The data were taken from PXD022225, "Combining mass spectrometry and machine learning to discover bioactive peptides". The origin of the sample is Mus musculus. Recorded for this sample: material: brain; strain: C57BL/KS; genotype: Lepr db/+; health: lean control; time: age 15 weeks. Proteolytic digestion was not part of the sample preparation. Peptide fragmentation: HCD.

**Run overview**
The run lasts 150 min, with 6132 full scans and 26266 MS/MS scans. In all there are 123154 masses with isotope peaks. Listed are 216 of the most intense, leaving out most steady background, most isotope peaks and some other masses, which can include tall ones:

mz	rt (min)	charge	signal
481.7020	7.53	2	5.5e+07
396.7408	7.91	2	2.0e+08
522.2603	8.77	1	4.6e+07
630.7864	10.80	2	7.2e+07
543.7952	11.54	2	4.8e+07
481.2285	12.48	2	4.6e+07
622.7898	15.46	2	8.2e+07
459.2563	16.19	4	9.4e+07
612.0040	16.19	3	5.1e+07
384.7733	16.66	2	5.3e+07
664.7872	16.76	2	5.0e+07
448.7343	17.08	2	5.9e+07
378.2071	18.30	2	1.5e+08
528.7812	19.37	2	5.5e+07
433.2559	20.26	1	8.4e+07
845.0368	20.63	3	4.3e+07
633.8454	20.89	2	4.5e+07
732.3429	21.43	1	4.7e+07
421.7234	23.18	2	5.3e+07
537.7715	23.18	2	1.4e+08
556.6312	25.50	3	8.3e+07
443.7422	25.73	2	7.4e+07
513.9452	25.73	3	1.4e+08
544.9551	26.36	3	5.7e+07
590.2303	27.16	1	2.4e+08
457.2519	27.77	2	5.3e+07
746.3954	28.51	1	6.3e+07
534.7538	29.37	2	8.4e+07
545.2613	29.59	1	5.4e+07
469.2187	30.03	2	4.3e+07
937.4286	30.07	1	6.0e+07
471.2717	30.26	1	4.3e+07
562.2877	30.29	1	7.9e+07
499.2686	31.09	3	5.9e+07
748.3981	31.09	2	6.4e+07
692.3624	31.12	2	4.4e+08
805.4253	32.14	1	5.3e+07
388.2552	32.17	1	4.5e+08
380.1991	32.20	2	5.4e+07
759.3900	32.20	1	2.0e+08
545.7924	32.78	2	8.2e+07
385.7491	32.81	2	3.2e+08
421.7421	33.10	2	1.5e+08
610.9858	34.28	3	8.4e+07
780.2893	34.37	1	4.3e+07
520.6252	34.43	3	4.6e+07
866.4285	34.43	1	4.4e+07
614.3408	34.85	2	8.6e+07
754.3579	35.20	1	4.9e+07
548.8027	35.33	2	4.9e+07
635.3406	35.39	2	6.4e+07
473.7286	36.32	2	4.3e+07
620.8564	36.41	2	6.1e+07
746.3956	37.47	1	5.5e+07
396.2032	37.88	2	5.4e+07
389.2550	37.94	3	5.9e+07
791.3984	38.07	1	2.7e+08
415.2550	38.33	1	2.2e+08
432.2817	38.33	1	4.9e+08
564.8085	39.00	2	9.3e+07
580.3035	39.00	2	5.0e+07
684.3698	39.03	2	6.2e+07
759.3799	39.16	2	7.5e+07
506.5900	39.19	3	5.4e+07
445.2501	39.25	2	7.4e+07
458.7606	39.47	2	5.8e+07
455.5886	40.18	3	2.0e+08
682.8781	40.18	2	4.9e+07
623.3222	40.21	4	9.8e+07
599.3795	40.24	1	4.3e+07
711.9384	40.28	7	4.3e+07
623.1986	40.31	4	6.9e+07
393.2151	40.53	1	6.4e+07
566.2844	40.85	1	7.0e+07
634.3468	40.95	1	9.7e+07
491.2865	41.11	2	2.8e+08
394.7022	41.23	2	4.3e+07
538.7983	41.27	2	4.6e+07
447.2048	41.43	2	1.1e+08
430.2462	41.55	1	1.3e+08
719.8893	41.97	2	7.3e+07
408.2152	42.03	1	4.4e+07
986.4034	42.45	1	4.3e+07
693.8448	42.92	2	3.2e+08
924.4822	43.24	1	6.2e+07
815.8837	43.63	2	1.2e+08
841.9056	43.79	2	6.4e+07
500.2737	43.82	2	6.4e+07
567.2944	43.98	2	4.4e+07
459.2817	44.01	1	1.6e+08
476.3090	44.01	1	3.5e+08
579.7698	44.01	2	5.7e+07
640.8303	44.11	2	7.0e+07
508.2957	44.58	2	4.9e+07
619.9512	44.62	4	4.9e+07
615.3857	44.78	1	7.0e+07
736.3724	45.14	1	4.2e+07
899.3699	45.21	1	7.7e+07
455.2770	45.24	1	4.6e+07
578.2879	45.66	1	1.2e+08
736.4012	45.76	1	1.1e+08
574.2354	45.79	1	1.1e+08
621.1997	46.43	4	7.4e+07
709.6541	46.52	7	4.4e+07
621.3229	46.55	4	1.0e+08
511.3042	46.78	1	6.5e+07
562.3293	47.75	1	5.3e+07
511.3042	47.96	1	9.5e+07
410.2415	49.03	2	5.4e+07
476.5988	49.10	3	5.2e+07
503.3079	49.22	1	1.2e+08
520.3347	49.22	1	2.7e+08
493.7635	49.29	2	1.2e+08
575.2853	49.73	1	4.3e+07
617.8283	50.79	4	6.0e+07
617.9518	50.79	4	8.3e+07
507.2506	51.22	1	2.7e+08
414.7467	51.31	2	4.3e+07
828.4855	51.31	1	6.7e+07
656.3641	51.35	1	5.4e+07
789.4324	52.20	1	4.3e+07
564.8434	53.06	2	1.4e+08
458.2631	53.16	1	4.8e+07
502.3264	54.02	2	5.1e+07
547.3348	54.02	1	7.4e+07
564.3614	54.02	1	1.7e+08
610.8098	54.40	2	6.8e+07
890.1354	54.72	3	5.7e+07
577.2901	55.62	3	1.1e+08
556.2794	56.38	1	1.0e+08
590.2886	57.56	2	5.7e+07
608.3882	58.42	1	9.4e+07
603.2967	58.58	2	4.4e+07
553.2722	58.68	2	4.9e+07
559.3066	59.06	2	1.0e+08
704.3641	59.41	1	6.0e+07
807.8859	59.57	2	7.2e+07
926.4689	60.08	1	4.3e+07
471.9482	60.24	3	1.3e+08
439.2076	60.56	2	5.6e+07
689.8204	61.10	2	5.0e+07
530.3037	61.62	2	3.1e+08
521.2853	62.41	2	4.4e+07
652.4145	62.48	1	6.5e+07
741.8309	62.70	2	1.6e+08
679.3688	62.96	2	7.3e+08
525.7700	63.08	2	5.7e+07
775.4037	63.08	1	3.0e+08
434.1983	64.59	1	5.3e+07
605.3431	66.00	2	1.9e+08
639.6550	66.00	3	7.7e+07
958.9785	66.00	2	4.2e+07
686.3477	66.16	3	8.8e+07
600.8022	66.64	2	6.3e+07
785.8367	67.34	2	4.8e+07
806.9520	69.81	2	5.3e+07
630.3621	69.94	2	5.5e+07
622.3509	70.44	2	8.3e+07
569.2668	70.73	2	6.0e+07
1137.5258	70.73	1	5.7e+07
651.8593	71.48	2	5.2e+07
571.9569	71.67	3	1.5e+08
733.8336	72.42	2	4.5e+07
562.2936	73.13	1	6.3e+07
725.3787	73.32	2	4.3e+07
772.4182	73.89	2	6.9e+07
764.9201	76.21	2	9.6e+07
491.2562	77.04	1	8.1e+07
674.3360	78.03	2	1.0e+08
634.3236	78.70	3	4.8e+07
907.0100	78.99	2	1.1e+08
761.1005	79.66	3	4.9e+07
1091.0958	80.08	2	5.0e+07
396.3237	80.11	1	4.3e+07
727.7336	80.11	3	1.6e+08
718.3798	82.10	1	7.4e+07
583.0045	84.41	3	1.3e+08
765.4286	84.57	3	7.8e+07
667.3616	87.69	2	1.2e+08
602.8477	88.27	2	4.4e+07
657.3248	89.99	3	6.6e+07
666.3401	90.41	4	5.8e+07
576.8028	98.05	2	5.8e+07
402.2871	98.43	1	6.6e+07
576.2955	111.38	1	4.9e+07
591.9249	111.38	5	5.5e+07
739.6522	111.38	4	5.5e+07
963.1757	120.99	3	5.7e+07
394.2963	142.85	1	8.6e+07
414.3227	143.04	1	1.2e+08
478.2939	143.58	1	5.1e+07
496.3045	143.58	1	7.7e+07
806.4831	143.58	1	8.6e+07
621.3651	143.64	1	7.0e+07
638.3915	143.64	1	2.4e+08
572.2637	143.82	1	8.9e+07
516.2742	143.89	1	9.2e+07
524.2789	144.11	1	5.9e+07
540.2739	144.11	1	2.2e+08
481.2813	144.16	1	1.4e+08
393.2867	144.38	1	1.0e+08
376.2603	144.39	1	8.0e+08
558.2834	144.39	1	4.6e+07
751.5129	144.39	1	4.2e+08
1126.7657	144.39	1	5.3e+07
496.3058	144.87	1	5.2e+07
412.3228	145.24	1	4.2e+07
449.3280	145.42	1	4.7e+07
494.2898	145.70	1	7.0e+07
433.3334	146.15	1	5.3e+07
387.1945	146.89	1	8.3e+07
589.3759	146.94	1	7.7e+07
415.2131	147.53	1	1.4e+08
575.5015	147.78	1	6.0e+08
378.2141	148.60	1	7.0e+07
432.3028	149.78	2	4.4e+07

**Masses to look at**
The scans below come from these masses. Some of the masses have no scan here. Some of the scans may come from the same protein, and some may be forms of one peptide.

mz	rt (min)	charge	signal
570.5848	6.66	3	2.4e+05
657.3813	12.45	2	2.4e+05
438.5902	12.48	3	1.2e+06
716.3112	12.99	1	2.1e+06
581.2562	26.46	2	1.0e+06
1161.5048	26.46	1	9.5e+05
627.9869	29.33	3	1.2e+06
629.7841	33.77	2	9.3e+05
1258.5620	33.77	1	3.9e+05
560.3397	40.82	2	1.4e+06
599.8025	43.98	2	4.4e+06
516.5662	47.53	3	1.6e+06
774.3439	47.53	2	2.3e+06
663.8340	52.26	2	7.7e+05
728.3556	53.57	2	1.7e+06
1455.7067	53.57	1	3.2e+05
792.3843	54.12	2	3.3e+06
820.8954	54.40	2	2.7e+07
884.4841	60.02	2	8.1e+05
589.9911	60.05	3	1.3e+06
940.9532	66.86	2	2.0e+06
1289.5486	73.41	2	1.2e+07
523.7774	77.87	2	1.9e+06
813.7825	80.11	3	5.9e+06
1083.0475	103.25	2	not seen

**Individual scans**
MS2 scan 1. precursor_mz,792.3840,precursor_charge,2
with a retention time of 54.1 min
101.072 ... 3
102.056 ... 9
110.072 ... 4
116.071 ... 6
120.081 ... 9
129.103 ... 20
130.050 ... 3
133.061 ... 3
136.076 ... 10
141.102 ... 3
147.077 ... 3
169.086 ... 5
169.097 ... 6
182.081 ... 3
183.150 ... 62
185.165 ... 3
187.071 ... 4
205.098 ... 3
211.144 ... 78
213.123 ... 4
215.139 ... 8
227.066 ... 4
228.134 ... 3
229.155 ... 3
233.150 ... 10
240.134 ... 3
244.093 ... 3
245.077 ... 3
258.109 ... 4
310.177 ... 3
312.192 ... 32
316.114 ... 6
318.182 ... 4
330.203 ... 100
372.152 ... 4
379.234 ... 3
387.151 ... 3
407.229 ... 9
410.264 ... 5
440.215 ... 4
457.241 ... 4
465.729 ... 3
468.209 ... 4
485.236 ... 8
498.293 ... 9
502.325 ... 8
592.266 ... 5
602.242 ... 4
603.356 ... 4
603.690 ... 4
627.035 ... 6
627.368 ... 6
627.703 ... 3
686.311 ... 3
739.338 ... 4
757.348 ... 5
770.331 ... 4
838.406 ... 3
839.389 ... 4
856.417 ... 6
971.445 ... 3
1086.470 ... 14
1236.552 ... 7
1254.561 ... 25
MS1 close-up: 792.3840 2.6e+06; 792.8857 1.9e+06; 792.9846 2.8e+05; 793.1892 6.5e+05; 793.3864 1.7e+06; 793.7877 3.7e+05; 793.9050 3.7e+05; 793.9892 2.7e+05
Marked peaks:
mz,ion
101.072,a2
102.056,y1-H2O
141.102,int(PA-CO)
169.097,int(PA)
183.150,int(PL-CO)
187.071,int(GE)
211.144,int(PL)
215.139,y2-H2O
228.134,int(NL)
233.150,y2
244.093,int(EN)
258.109,b3
312.192,y3-H2O
330.203,y3
372.152,b4
379.234,int(PAPL)
457.241,a5
468.209,b5-NH3
485.236,b5
498.293,y5
686.311,b8
739.338,b9-H2O
757.348,b9
838.406,b10-H2O
839.389,b10-NH3
856.417,b10
971.445,b11
1086.470,b12
1236.552,b14-H2O
1254.561,b14
Peptide call: AGENLGGSAVDDPAPLT
Probability: 0.99
Protein: Pituitary adenylate cyclase-activating polypeptide (Adcyap1, O70176)

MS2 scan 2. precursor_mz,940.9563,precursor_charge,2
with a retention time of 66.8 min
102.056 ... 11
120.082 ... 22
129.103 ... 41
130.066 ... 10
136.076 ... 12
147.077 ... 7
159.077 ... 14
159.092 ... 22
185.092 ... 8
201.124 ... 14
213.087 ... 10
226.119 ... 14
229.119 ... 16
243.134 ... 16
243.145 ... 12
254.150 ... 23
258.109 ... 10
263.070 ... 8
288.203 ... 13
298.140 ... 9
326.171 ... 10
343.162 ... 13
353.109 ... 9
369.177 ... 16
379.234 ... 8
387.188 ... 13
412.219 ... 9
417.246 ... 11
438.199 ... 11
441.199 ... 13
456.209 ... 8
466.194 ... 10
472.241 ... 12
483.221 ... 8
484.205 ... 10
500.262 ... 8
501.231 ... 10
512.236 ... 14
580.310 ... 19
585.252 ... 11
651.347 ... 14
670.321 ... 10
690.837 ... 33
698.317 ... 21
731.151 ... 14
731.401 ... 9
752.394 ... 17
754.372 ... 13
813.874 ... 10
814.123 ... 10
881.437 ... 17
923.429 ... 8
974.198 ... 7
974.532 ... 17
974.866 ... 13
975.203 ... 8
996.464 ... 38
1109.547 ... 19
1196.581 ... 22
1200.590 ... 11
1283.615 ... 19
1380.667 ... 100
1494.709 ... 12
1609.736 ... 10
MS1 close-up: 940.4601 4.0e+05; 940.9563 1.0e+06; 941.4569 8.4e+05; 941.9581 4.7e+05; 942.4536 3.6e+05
Marked peaks:
mz,ion
102.056,Imm-E
136.076,Imm-Y
159.077,b2
185.092,int(PS)
201.124,int(SL)
229.119,int(LD)
254.150,b3-H2O
288.203,y2
343.162,int(LDN)
369.177,b4-H2O
387.188,b4
417.246,y3
483.221,b5-H2O
484.205,b5-NH3
501.231,b5
580.310,y4
651.347,y5
690.837,y12 2+
752.394,y6
881.437,y7
996.464,y8
1109.547,y9
1196.581,y10
1283.615,y11
1380.667,y12
1494.709,y13
1609.736,y14
Peptide call: GTLDNPSSLDETAYERL
Probability: 0.99
Protein: Frataxin, mitochondrial (Fxn, O35943)

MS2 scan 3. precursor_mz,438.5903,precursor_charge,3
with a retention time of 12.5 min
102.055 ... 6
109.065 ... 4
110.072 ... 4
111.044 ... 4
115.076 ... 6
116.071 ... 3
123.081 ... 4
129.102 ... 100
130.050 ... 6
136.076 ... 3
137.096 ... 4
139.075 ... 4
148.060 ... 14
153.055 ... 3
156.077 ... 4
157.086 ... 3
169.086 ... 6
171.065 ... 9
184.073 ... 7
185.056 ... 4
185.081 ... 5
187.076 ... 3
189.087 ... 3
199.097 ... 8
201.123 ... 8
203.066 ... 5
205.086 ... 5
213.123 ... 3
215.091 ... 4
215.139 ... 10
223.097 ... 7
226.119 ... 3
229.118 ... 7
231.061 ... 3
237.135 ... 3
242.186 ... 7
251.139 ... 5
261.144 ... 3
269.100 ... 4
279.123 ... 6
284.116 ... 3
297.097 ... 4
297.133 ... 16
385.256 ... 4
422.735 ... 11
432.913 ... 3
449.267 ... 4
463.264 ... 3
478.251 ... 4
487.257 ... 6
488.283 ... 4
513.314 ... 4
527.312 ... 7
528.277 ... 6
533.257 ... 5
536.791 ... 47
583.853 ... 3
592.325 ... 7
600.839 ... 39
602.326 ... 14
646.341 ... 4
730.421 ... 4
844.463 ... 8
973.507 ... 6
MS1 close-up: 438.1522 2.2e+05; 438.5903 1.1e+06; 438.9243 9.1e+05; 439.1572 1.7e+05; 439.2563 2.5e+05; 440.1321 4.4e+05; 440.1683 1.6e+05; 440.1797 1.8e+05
Marked peaks:
mz,ion
102.055,Imm-E
130.050,y1-H2O
148.060,y1
242.186,b2
261.144,y2
422.735,y7 2+
432.913,prec-NH3 3+
478.251,y8-H2O 2+
487.257,y8 2+
488.283,y4
527.312,b9 2+
528.277,y9-NH3 2+
536.791,y9 2+
583.853,b10 2+
592.325,y10-NH3 2+
600.839,y10 2+
602.326,y5
730.421,y6
844.463,y7
973.507,y8
Peptide call: LKVENKNRALE
Probability: 0.99
Protein: Lysosome-associated membrane glycoprotein 1 (Lamp1, P11438)

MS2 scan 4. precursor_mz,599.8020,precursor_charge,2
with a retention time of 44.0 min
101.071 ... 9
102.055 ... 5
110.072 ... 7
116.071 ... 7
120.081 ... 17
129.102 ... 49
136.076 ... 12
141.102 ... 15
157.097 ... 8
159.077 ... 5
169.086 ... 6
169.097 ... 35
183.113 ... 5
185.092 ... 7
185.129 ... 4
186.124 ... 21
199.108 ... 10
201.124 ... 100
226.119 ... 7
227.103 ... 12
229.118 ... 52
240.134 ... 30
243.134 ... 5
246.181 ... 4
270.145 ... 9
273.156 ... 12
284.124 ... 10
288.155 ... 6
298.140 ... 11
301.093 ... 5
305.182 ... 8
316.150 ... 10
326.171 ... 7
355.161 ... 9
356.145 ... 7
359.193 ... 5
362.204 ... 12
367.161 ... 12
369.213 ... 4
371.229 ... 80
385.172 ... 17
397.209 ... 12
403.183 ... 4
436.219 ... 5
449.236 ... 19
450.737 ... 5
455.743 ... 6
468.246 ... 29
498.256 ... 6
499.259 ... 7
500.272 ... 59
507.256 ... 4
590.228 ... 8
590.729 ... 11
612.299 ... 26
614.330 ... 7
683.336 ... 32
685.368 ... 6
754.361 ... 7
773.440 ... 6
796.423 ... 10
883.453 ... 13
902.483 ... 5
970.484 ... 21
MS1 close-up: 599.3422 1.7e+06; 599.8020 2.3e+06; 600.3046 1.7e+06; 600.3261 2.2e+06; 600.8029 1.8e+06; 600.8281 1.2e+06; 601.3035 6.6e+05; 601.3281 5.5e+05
Marked peaks:
mz,ion
102.055,y1-H2O
136.076,Imm-Y
159.077,y2-H2O
201.124,a2
229.118,b2
273.156,int(SGK)
288.155,a3
298.140,b3-H2O
305.182,y3
316.150,b3
359.193,int(SSLA)
362.204,y4
385.172,b4-H2O
403.183,b4
436.219,int(YSGK)
449.236,y5
498.256,b5-H2O
612.299,y6
683.336,y7
796.423,y8
883.453,y9
970.484,y10
Peptide call: DLSSLAYSGKGT
Probability: 0.99
Protein: Frataxin, mitochondrial (Fxn, O35943)

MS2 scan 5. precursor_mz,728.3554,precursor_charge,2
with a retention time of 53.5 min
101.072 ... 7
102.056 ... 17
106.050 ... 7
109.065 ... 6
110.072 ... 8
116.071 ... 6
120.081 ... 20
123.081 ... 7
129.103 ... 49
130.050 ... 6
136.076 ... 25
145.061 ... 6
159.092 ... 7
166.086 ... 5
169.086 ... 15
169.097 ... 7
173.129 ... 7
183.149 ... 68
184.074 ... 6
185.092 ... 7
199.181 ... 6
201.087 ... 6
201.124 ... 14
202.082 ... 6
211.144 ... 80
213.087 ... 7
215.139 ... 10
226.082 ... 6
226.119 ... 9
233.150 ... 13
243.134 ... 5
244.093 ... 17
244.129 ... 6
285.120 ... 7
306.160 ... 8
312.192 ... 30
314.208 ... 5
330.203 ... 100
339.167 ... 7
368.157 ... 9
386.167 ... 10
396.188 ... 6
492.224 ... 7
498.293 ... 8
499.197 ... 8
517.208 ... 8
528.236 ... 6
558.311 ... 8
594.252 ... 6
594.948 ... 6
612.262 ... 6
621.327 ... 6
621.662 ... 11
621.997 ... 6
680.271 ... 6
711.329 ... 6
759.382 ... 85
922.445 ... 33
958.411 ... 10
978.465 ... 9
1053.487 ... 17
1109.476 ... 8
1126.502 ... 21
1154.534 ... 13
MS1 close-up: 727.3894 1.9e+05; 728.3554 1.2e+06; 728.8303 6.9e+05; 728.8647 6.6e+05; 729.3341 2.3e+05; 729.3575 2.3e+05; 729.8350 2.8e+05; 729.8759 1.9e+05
Against scan 1, the neutral mass is about 128.06 Da lighter. The peaks in common include scan 1's y2, y3 and y5. Moved by the same mass: that scan's b4 to 244.093 (b2 here), b12 to 958.411 (b10 here), b14 to 1126.502 (b12 here).
Marked peaks:
mz,ion
102.056,a1
184.074,int(GGS-H2O)
202.082,int(GGS)
215.139,y2-H2O
226.082,b2-H2O
233.150,y2
244.093,b2
312.192,y3-H2O
330.203,y3
339.167,b3-H2O
396.188,b4-H2O
498.293,y5
612.262,b7-NH3
711.329,b8-NH3
958.411,b10
1109.476,b12-NH3
1126.502,b12
Peptide call: ENLGGSAVDDPAPLT
Probability: 0.90
Protein: Pituitary adenylate cyclase-activating polypeptide (Adcyap1, O70176)

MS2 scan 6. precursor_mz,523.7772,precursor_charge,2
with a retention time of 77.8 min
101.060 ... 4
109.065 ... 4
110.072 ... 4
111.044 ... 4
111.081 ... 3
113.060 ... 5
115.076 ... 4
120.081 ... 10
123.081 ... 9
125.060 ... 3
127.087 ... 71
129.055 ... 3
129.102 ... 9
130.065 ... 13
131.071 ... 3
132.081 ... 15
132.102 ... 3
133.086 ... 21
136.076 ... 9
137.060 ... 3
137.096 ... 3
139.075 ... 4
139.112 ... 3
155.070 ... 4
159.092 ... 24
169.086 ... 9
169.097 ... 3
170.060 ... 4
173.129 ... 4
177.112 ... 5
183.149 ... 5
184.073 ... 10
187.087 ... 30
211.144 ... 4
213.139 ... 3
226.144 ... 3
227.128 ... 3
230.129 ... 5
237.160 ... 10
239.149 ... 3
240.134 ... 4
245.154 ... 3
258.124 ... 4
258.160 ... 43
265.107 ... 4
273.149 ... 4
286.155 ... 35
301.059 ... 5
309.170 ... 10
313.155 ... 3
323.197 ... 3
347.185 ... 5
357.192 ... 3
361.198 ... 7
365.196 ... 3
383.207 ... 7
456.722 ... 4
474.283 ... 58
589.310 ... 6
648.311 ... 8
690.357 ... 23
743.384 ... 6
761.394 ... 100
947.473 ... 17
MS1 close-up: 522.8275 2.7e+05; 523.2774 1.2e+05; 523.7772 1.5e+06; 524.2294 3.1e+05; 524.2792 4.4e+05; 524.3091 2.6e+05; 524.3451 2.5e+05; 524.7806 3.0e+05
Marked peaks:
mz,ion
132.102,y1
159.092,Imm-W
230.129,int(WA-CO)
258.124,int(WA)
258.160,a2
286.155,b2
357.192,b3
474.283,y3
589.310,y4
690.357,y5
743.384,y6-H2O
761.394,y6
947.473,y7
Peptide call: VWATDWRL
Probability: 0.99
Protein: Cytochrome b-c1 complex subunit 10 (Uqcr11, Q9CPX8)

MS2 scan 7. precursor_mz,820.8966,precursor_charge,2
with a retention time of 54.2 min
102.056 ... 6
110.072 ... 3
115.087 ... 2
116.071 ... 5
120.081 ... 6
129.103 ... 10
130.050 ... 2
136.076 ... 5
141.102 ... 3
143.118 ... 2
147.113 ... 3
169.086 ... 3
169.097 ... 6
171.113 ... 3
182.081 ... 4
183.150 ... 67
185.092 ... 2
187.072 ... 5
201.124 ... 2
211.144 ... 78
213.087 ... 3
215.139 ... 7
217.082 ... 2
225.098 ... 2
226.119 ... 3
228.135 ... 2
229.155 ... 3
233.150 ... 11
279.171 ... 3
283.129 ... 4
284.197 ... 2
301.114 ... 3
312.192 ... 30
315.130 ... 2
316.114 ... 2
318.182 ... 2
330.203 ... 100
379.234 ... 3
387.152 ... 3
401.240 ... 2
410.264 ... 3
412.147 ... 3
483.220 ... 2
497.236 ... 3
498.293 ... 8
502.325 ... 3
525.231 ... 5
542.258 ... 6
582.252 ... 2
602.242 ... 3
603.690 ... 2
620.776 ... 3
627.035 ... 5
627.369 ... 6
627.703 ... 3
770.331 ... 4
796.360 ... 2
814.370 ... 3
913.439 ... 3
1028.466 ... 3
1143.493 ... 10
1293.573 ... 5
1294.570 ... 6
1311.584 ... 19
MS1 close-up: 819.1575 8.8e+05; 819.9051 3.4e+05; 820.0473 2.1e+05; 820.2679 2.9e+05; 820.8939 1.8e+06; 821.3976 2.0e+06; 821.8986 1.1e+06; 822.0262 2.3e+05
Against scan 1, this peptide measures about 57.03 Da heavier. Recurring here: that scan's y2, y3 and y5. Moved by the same mass: scan 1's b3 to 315.130 (b4 here), b5 to 542.258 (b6 here), b9 to 814.370 (b10 here), b10 to 913.439 (b11 here), b11 to 1028.466 (b12 here).
Marked peaks:
mz,ion
102.056,y1-H2O
141.102,int(PA-CO)
143.118,int(LG-CO)
169.097,int(PA)
171.113,int(LG)
183.150,int(PL-CO)
185.092,int(DP-CO)
187.072,int(GE)
211.144,int(PL)
213.087,int(DP)
215.139,y2-H2O
228.135,int(NL)
233.150,y2
301.114,int(GEN)
312.192,y3-H2O
315.130,b4
330.203,y3
379.234,int(PAPL)
401.240,y4
412.147,b5-NH3
498.293,y5
525.231,b6-NH3
542.258,b6
582.252,b7-NH3
796.360,b10-H2O
814.370,b10
913.439,b11
1028.466,b12
1143.493,b13
1293.573,b15-H2O
1294.570,b15-H2O isotope
1311.584,b15
Peptide call: GAGENLGGSAVDDPAPLT
Probability: 0.99
Protein: Pituitary adenylate cyclase-activating polypeptide (Adcyap1, O70176)

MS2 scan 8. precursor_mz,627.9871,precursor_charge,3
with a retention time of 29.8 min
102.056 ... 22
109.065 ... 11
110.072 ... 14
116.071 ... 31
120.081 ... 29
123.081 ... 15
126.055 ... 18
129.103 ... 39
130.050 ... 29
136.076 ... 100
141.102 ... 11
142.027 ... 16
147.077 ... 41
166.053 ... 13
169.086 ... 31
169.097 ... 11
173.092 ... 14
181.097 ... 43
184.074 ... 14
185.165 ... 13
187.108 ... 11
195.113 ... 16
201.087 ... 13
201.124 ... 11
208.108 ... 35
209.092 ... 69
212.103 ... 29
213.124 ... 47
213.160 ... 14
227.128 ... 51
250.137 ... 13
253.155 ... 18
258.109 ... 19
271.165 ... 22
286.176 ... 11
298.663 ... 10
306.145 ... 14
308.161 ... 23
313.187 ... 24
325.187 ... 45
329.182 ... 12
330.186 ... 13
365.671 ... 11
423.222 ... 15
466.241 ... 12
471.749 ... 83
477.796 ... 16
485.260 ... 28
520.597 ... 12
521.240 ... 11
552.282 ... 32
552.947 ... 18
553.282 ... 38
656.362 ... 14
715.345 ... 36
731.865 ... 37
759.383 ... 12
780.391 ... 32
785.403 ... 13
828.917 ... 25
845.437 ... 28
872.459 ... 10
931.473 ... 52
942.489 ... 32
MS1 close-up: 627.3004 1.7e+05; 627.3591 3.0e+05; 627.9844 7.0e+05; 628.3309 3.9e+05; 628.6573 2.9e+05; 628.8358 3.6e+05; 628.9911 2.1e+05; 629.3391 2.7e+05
Marked peaks:
mz,ion
102.056,Imm-E
130.050,y1-NH3
136.076,Imm-Y
147.077,y1
208.108,b2-H2O
209.092,b2-NH3
306.145,b3-NH3
423.222,y7 2+
471.749,y8 2+
520.597,y13 3+
521.240,int(PPYY)
552.282,int(PPPPY)
552.947,y14 3+
553.282,y9 2+
715.345,int(PPPPYY)
731.865,y12 2+
759.383,b7-H2O
780.391,y13 2+
828.917,y14 2+
845.437,y7
942.489,y8
Peptide call: QPPPPPYYPPEDKKTQ
Probability: 0.90
Protein: WW domain-binding protein 2 (Wbp2, P97765)

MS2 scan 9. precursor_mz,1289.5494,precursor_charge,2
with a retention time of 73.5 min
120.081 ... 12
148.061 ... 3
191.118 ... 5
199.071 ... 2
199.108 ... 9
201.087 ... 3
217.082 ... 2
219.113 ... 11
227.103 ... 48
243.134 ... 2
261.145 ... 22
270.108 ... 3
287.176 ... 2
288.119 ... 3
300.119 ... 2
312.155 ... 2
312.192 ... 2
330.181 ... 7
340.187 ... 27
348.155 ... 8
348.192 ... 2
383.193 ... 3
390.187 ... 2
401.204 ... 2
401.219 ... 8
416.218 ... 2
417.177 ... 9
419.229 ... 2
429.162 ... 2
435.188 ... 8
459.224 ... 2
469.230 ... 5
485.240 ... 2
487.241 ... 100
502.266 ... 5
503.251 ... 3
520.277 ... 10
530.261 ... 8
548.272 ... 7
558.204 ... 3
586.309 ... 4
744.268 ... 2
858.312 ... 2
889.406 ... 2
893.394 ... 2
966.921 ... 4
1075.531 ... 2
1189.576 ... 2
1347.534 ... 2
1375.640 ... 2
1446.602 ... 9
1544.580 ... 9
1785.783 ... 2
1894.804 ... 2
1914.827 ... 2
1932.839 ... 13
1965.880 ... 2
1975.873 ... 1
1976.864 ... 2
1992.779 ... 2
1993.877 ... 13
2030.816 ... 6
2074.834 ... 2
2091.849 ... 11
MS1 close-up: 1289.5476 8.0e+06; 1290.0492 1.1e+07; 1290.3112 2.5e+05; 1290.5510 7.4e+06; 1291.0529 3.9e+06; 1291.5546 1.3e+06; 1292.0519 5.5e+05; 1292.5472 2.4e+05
Marked peaks: no assignments
Peptide call: unidentified

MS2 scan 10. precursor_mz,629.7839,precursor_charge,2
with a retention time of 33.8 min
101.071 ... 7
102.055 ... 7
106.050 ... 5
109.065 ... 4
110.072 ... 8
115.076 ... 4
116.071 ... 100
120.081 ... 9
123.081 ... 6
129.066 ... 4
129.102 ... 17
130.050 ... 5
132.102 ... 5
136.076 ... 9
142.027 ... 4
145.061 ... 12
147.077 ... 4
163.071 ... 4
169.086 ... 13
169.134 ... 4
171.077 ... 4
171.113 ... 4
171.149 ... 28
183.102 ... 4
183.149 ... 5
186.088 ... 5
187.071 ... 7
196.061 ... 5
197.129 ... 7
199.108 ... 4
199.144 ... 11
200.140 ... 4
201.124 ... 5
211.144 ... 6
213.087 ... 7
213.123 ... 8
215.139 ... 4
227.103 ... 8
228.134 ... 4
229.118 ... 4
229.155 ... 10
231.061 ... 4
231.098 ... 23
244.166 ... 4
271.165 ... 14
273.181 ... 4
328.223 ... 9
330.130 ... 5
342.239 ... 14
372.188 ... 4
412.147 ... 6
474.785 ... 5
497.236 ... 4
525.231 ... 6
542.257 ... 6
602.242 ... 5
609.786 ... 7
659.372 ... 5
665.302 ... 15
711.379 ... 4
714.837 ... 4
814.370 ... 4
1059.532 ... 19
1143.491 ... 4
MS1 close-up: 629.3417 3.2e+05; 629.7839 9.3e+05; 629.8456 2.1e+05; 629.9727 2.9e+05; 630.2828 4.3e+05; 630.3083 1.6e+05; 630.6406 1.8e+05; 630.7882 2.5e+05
Relative to scan 7, the neutral mass is about 382.23 Da lighter. The peaks in common include that scan's b6, b10 and b13. Shifted by that mass: that scan's y5 to 116.071 (y1 here).
Marked peaks:
mz,ion
101.071,a2
102.055,Imm-E
116.071,y1
129.066,b2
186.088,b3
213.087,y2-H2O
228.134,int(LGG)
231.098,y2
330.130,int(VDD)
412.147,b5-NH3
525.231,b6-NH3
542.257,b6
814.370,b10
1143.491,b13
Peptide call: GAGENLGGSAVDDP
Probability: 0.90
Protein: Pituitary adenylate cyclase-activating polypeptide (Adcyap1, O70176)

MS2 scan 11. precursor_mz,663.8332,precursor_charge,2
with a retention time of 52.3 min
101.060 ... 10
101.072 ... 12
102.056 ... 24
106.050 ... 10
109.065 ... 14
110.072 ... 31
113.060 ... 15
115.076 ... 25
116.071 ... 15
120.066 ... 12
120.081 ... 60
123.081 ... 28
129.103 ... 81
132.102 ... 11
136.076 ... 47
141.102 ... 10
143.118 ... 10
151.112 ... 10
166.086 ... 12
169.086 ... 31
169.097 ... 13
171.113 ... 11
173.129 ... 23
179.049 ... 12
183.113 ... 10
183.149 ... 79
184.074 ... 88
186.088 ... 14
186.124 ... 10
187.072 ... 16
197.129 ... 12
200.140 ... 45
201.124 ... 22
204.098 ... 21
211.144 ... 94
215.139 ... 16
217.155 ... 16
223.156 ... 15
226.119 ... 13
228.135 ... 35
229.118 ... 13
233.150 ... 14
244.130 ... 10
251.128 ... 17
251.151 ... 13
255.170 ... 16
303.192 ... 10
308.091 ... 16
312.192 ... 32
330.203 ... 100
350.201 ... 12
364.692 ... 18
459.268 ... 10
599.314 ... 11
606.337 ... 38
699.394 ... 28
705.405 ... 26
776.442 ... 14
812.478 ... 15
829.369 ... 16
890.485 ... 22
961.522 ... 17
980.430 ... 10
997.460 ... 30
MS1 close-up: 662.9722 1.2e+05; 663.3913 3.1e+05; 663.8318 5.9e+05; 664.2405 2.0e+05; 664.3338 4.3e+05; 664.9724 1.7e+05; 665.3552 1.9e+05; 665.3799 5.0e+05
Relative to scan 5, the neutral mass is about 129.04 Da lighter. Shared peaks include scan 5's y2 and y3. Shifted by that mass: that scan's b10 to 829.369 (b9 here), b12 to 997.460 (b11 here).
Marked peaks:
mz,ion
102.056,y1-H2O
120.066,y1
200.140,a2
215.139,y2-H2O
228.135,b2
233.150,y2
312.192,y3-H2O
330.203,y3
599.314,b7
829.369,b9
980.430,b11-NH3
997.460,b11
Peptide call: NLGGSAVDDPAPLT
Probability: 0.90
Protein: Pituitary adenylate cyclase-activating polypeptide (Adcyap1, O70176)

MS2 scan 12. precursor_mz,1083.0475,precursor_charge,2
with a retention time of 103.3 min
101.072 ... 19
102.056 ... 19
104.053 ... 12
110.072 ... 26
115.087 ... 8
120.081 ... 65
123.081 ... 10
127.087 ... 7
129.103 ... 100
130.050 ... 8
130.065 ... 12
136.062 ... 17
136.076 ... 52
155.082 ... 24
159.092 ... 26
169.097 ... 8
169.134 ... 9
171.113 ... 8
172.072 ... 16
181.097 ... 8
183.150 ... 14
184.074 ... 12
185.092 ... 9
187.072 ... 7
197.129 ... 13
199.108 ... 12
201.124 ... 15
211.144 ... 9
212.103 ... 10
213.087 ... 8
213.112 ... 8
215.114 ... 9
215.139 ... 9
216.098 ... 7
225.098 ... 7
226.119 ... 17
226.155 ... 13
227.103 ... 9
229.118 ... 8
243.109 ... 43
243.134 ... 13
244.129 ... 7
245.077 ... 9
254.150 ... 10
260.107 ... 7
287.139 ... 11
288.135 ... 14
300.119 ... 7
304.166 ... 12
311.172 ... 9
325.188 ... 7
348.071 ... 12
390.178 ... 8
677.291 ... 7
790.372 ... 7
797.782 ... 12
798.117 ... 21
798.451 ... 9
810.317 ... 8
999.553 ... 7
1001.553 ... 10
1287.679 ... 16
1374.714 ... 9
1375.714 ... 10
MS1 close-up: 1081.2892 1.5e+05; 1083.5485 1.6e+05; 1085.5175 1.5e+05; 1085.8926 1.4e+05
Marked peaks: no assignments
Peptide call: no confident match

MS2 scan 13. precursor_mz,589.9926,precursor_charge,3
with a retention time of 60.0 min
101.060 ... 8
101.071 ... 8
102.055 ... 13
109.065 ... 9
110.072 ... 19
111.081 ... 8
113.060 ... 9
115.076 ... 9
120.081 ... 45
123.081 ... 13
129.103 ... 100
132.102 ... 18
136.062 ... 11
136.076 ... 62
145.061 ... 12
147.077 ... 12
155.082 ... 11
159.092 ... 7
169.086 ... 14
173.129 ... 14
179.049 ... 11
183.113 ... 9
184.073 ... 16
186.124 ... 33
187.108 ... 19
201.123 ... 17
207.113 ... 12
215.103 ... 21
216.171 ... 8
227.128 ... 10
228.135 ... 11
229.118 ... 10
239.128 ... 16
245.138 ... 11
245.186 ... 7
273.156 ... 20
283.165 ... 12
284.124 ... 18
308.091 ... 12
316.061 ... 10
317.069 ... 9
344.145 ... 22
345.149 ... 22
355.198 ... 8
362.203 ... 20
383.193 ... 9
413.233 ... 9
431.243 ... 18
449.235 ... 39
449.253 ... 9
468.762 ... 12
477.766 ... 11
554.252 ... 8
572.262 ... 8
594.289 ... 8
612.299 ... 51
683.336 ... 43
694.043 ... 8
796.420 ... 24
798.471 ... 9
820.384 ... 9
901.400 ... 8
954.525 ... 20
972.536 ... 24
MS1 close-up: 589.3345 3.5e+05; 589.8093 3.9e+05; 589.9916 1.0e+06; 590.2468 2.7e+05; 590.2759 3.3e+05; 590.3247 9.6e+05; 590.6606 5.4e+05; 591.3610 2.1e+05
Against scan 4, the neutral mass is about 569.37 Da heavier. The peaks in common include that scan's y4, y5, y6, y7 and y8. Shifted by that mass: scan 4's b2 to 798.471 (b7 here), b4 to 972.536 (b9 here).
Marked peaks:
mz,ion
102.055,y1-H2O
136.076,Imm-Y
228.135,b2
273.156,int(SGK)
362.203,y4
449.235,y5
477.766,b9-H2O 2+
594.289,y6-H2O
612.299,y6
683.336,y7
796.420,y8
798.471,b7
954.525,b9-H2O
972.536,b9
Peptide call: LNTKLDLSSLAYSGKGT
Probability: 0.90
Protein: Frataxin, mitochondrial (Fxn, O35943)

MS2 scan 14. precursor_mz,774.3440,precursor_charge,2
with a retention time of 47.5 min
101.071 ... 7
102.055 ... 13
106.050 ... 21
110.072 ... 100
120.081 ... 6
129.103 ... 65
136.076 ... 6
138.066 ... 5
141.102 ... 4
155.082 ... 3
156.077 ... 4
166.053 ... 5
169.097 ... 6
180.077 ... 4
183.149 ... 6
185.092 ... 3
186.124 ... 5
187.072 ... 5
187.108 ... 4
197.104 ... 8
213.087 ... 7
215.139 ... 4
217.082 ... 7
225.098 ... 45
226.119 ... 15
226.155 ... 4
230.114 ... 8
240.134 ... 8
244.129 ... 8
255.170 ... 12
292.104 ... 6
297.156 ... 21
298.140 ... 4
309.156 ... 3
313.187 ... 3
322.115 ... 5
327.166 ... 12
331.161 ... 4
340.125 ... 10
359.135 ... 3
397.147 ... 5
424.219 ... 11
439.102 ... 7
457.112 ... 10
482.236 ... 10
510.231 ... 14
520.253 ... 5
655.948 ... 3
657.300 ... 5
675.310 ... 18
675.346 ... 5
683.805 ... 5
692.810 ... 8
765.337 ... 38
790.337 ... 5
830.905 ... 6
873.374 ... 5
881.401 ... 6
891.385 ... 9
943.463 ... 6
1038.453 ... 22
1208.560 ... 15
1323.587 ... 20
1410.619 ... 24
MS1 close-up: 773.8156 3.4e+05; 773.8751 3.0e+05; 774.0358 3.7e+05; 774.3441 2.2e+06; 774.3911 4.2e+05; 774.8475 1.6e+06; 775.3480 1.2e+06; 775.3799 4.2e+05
Marked peaks:
mz,ion
110.072,Imm-H
120.081,Imm-F
136.076,Imm-Y
197.104,a2
217.082,int(TD)
225.098,b2
322.115,b3-H2O
340.125,b3
397.147,b4
482.236,a5
510.231,b5
657.300,b6
675.310,y5
683.805,b12 2+
765.337,prec-H2O 2+
790.337,y6
873.374,b8
891.385,y7
1038.453,y8
1208.560,y10
1323.587,y11
1410.619,y12
Peptide call: HSDGIFTDSYSRY
Probability: 0.99
Protein: Pituitary adenylate cyclase-activating polypeptide (Adcyap1, O70176)

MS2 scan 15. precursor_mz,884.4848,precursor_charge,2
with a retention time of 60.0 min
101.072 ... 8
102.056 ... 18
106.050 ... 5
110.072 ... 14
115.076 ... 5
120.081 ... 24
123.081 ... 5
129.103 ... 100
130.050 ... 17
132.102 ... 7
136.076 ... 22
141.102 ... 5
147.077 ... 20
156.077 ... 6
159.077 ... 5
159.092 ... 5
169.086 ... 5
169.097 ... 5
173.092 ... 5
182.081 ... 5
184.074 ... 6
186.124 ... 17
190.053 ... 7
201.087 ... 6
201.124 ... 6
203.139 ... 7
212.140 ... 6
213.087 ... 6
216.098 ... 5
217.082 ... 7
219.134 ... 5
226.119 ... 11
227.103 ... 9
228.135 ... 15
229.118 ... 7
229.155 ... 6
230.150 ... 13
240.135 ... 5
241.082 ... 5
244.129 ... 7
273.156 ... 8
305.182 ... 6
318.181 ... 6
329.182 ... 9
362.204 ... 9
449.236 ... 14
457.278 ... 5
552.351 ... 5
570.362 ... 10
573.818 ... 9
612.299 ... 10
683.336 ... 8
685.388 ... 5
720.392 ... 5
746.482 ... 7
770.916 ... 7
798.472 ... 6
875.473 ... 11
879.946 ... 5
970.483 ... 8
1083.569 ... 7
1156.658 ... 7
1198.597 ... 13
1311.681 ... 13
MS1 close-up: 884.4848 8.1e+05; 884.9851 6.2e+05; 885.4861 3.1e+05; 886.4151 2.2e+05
Same neutral mass as scan 13, in a different charge state and at about the same time. Recurring here: that scan's b2, b7, y4, y5, y6 and y7.
Marked peaks:
mz,ion
102.056,y1-H2O
136.076,Imm-Y
159.077,y2-H2O
228.135,b2
273.156,int(SGK)
305.182,y3
329.182,b3
362.204,y4
449.236,y5
457.278,b4
552.351,b5-H2O
570.362,b5
612.299,y6
683.336,y7
685.388,b6
720.392,y14 2+
770.916,y15 2+
798.472,b7
875.473,prec-H2O 2+
970.483,y10
1083.569,y11
1156.658,b11
1198.597,y12
1311.681,y13
Peptide call: LNTKLDLSSLAYSGKGT
Probability: 0.99
Protein: Frataxin, mitochondrial (Fxn, O35943)

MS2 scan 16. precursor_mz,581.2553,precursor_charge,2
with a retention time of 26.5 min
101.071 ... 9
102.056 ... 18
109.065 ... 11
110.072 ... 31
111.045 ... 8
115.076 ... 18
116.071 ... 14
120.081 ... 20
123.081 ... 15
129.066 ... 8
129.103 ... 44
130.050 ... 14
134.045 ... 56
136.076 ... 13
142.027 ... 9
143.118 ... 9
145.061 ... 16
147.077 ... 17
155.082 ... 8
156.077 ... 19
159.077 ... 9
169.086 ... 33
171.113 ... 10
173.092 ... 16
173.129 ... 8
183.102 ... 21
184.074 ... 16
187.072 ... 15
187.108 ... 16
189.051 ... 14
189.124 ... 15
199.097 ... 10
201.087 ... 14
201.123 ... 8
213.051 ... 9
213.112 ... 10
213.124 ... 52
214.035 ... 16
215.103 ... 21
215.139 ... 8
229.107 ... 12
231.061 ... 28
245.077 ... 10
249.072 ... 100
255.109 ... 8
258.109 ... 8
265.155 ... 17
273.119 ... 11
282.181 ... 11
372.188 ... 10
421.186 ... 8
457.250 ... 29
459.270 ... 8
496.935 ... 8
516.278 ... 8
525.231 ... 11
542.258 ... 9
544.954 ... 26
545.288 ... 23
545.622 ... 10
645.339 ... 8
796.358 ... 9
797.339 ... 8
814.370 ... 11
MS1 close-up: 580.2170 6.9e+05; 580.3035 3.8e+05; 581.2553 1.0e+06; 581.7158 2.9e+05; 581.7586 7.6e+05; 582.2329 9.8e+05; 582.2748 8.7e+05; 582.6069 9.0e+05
Compared with scan 10, the neutral mass is about 97.06 Da lighter. Shared peaks include scan 10's b2, b6 and b10. Shifted by that mass: scan 10's y2 to 134.045 (y1 here).
Marked peaks:
mz,ion
101.071,a2
102.056,Imm-E
129.066,b2
134.045,y1
231.061,y2-H2O
249.072,y2
258.109,int(AGE)
273.119,int(GGSA)
525.231,b6-NH3
542.258,b6
796.358,b10-H2O
797.339,b10-NH3
814.370,b10
Peptide call: GAGENLGGSAVDD
Probability: 0.90
Protein: Pituitary adenylate cyclase-activating polypeptide (Adcyap1, O70176)

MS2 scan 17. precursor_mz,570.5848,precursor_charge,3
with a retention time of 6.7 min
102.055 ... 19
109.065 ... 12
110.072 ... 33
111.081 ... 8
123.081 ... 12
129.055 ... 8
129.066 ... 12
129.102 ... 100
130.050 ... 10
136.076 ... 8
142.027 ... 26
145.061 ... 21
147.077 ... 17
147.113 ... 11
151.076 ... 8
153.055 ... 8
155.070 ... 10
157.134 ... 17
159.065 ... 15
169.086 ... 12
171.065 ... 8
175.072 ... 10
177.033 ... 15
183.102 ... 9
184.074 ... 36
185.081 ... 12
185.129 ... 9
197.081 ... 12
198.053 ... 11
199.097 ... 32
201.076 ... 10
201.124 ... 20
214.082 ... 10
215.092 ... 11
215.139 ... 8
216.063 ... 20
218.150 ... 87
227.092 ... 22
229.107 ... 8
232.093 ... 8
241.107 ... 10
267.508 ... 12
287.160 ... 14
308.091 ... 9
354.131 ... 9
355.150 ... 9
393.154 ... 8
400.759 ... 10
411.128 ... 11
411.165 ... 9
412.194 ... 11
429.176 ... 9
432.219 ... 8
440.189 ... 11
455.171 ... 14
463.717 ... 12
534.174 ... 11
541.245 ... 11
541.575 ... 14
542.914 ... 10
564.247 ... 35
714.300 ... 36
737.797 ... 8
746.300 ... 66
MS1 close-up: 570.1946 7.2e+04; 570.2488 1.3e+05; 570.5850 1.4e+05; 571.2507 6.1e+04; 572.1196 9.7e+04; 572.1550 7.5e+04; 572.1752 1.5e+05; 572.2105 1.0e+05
Marked peaks: no assignments
Peptide call: unidentified

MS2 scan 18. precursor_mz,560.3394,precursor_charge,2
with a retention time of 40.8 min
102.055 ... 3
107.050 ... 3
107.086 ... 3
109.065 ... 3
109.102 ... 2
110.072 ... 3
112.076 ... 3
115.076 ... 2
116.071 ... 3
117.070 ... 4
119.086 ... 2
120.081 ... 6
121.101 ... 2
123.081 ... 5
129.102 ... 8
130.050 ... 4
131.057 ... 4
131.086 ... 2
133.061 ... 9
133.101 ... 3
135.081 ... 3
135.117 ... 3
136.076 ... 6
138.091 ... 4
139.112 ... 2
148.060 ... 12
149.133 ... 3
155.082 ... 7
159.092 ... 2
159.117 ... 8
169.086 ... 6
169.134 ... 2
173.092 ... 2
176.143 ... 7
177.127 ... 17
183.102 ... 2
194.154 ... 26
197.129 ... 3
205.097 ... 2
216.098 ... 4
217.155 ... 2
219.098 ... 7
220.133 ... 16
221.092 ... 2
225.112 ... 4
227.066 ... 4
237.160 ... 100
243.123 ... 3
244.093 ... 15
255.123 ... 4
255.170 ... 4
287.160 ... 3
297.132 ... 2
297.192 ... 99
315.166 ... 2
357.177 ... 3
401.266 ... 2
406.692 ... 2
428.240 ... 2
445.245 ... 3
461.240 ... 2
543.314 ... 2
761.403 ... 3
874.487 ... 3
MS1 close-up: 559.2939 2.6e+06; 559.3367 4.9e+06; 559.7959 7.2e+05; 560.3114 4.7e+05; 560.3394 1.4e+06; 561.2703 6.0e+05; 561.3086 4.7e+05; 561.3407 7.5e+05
Marked peaks: no assignments
Peptide call: no confident match

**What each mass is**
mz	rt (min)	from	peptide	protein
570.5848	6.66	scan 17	unknown	-
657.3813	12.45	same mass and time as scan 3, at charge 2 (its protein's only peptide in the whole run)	LKVENKNRALE	Lamp1 (rests on one peptide)
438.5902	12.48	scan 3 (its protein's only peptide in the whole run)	LKVENKNRALE	Lamp1 (rests on one peptide)
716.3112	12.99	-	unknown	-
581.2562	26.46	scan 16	GAGENLGGSAVDD	Adcyap1
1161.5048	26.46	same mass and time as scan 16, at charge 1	GAGENLGGSAVDD	Adcyap1
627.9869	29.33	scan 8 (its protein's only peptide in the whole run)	QPPPPPYYPPEDKKTQ	Wbp2 (rests on one peptide)
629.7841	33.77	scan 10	GAGENLGGSAVDDP	Adcyap1
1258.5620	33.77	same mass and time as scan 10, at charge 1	GAGENLGGSAVDDP	Adcyap1
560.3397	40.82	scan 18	unknown	-
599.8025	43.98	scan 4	DLSSLAYSGKGT	Fxn
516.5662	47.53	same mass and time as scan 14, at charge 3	HSDGIFTDSYSRY	Adcyap1
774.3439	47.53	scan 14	HSDGIFTDSYSRY	Adcyap1
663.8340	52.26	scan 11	NLGGSAVDDPAPLT	Adcyap1
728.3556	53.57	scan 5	ENLGGSAVDDPAPLT	Adcyap1
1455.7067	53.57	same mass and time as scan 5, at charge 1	ENLGGSAVDDPAPLT	Adcyap1
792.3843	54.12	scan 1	AGENLGGSAVDDPAPLT	Adcyap1
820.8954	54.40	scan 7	GAGENLGGSAVDDPAPLT	Adcyap1
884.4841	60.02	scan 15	LNTKLDLSSLAYSGKGT	Fxn
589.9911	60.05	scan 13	LNTKLDLSSLAYSGKGT	Fxn
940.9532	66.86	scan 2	GTLDNPSSLDETAYERL	Fxn
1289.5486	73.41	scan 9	unknown	-
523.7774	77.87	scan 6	VWATDWRL	Uqcr11
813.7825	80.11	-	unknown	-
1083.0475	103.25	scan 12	unknown	-

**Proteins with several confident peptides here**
- Scans 1, 5, 7, 10, 11, 14 and 16: 7 peptides of Pituitary adenylate cyclase-activating polypeptide (Adcyap1, O70176). These scans cover residues 111-128 and 131-143 of its 175 residues.
- Scans 2, 4, 13 and 15: 3 peptides of Frataxin, mitochondrial (Fxn, O35943). These scans cover residues 79-95 and 191-207 of its 207 residues.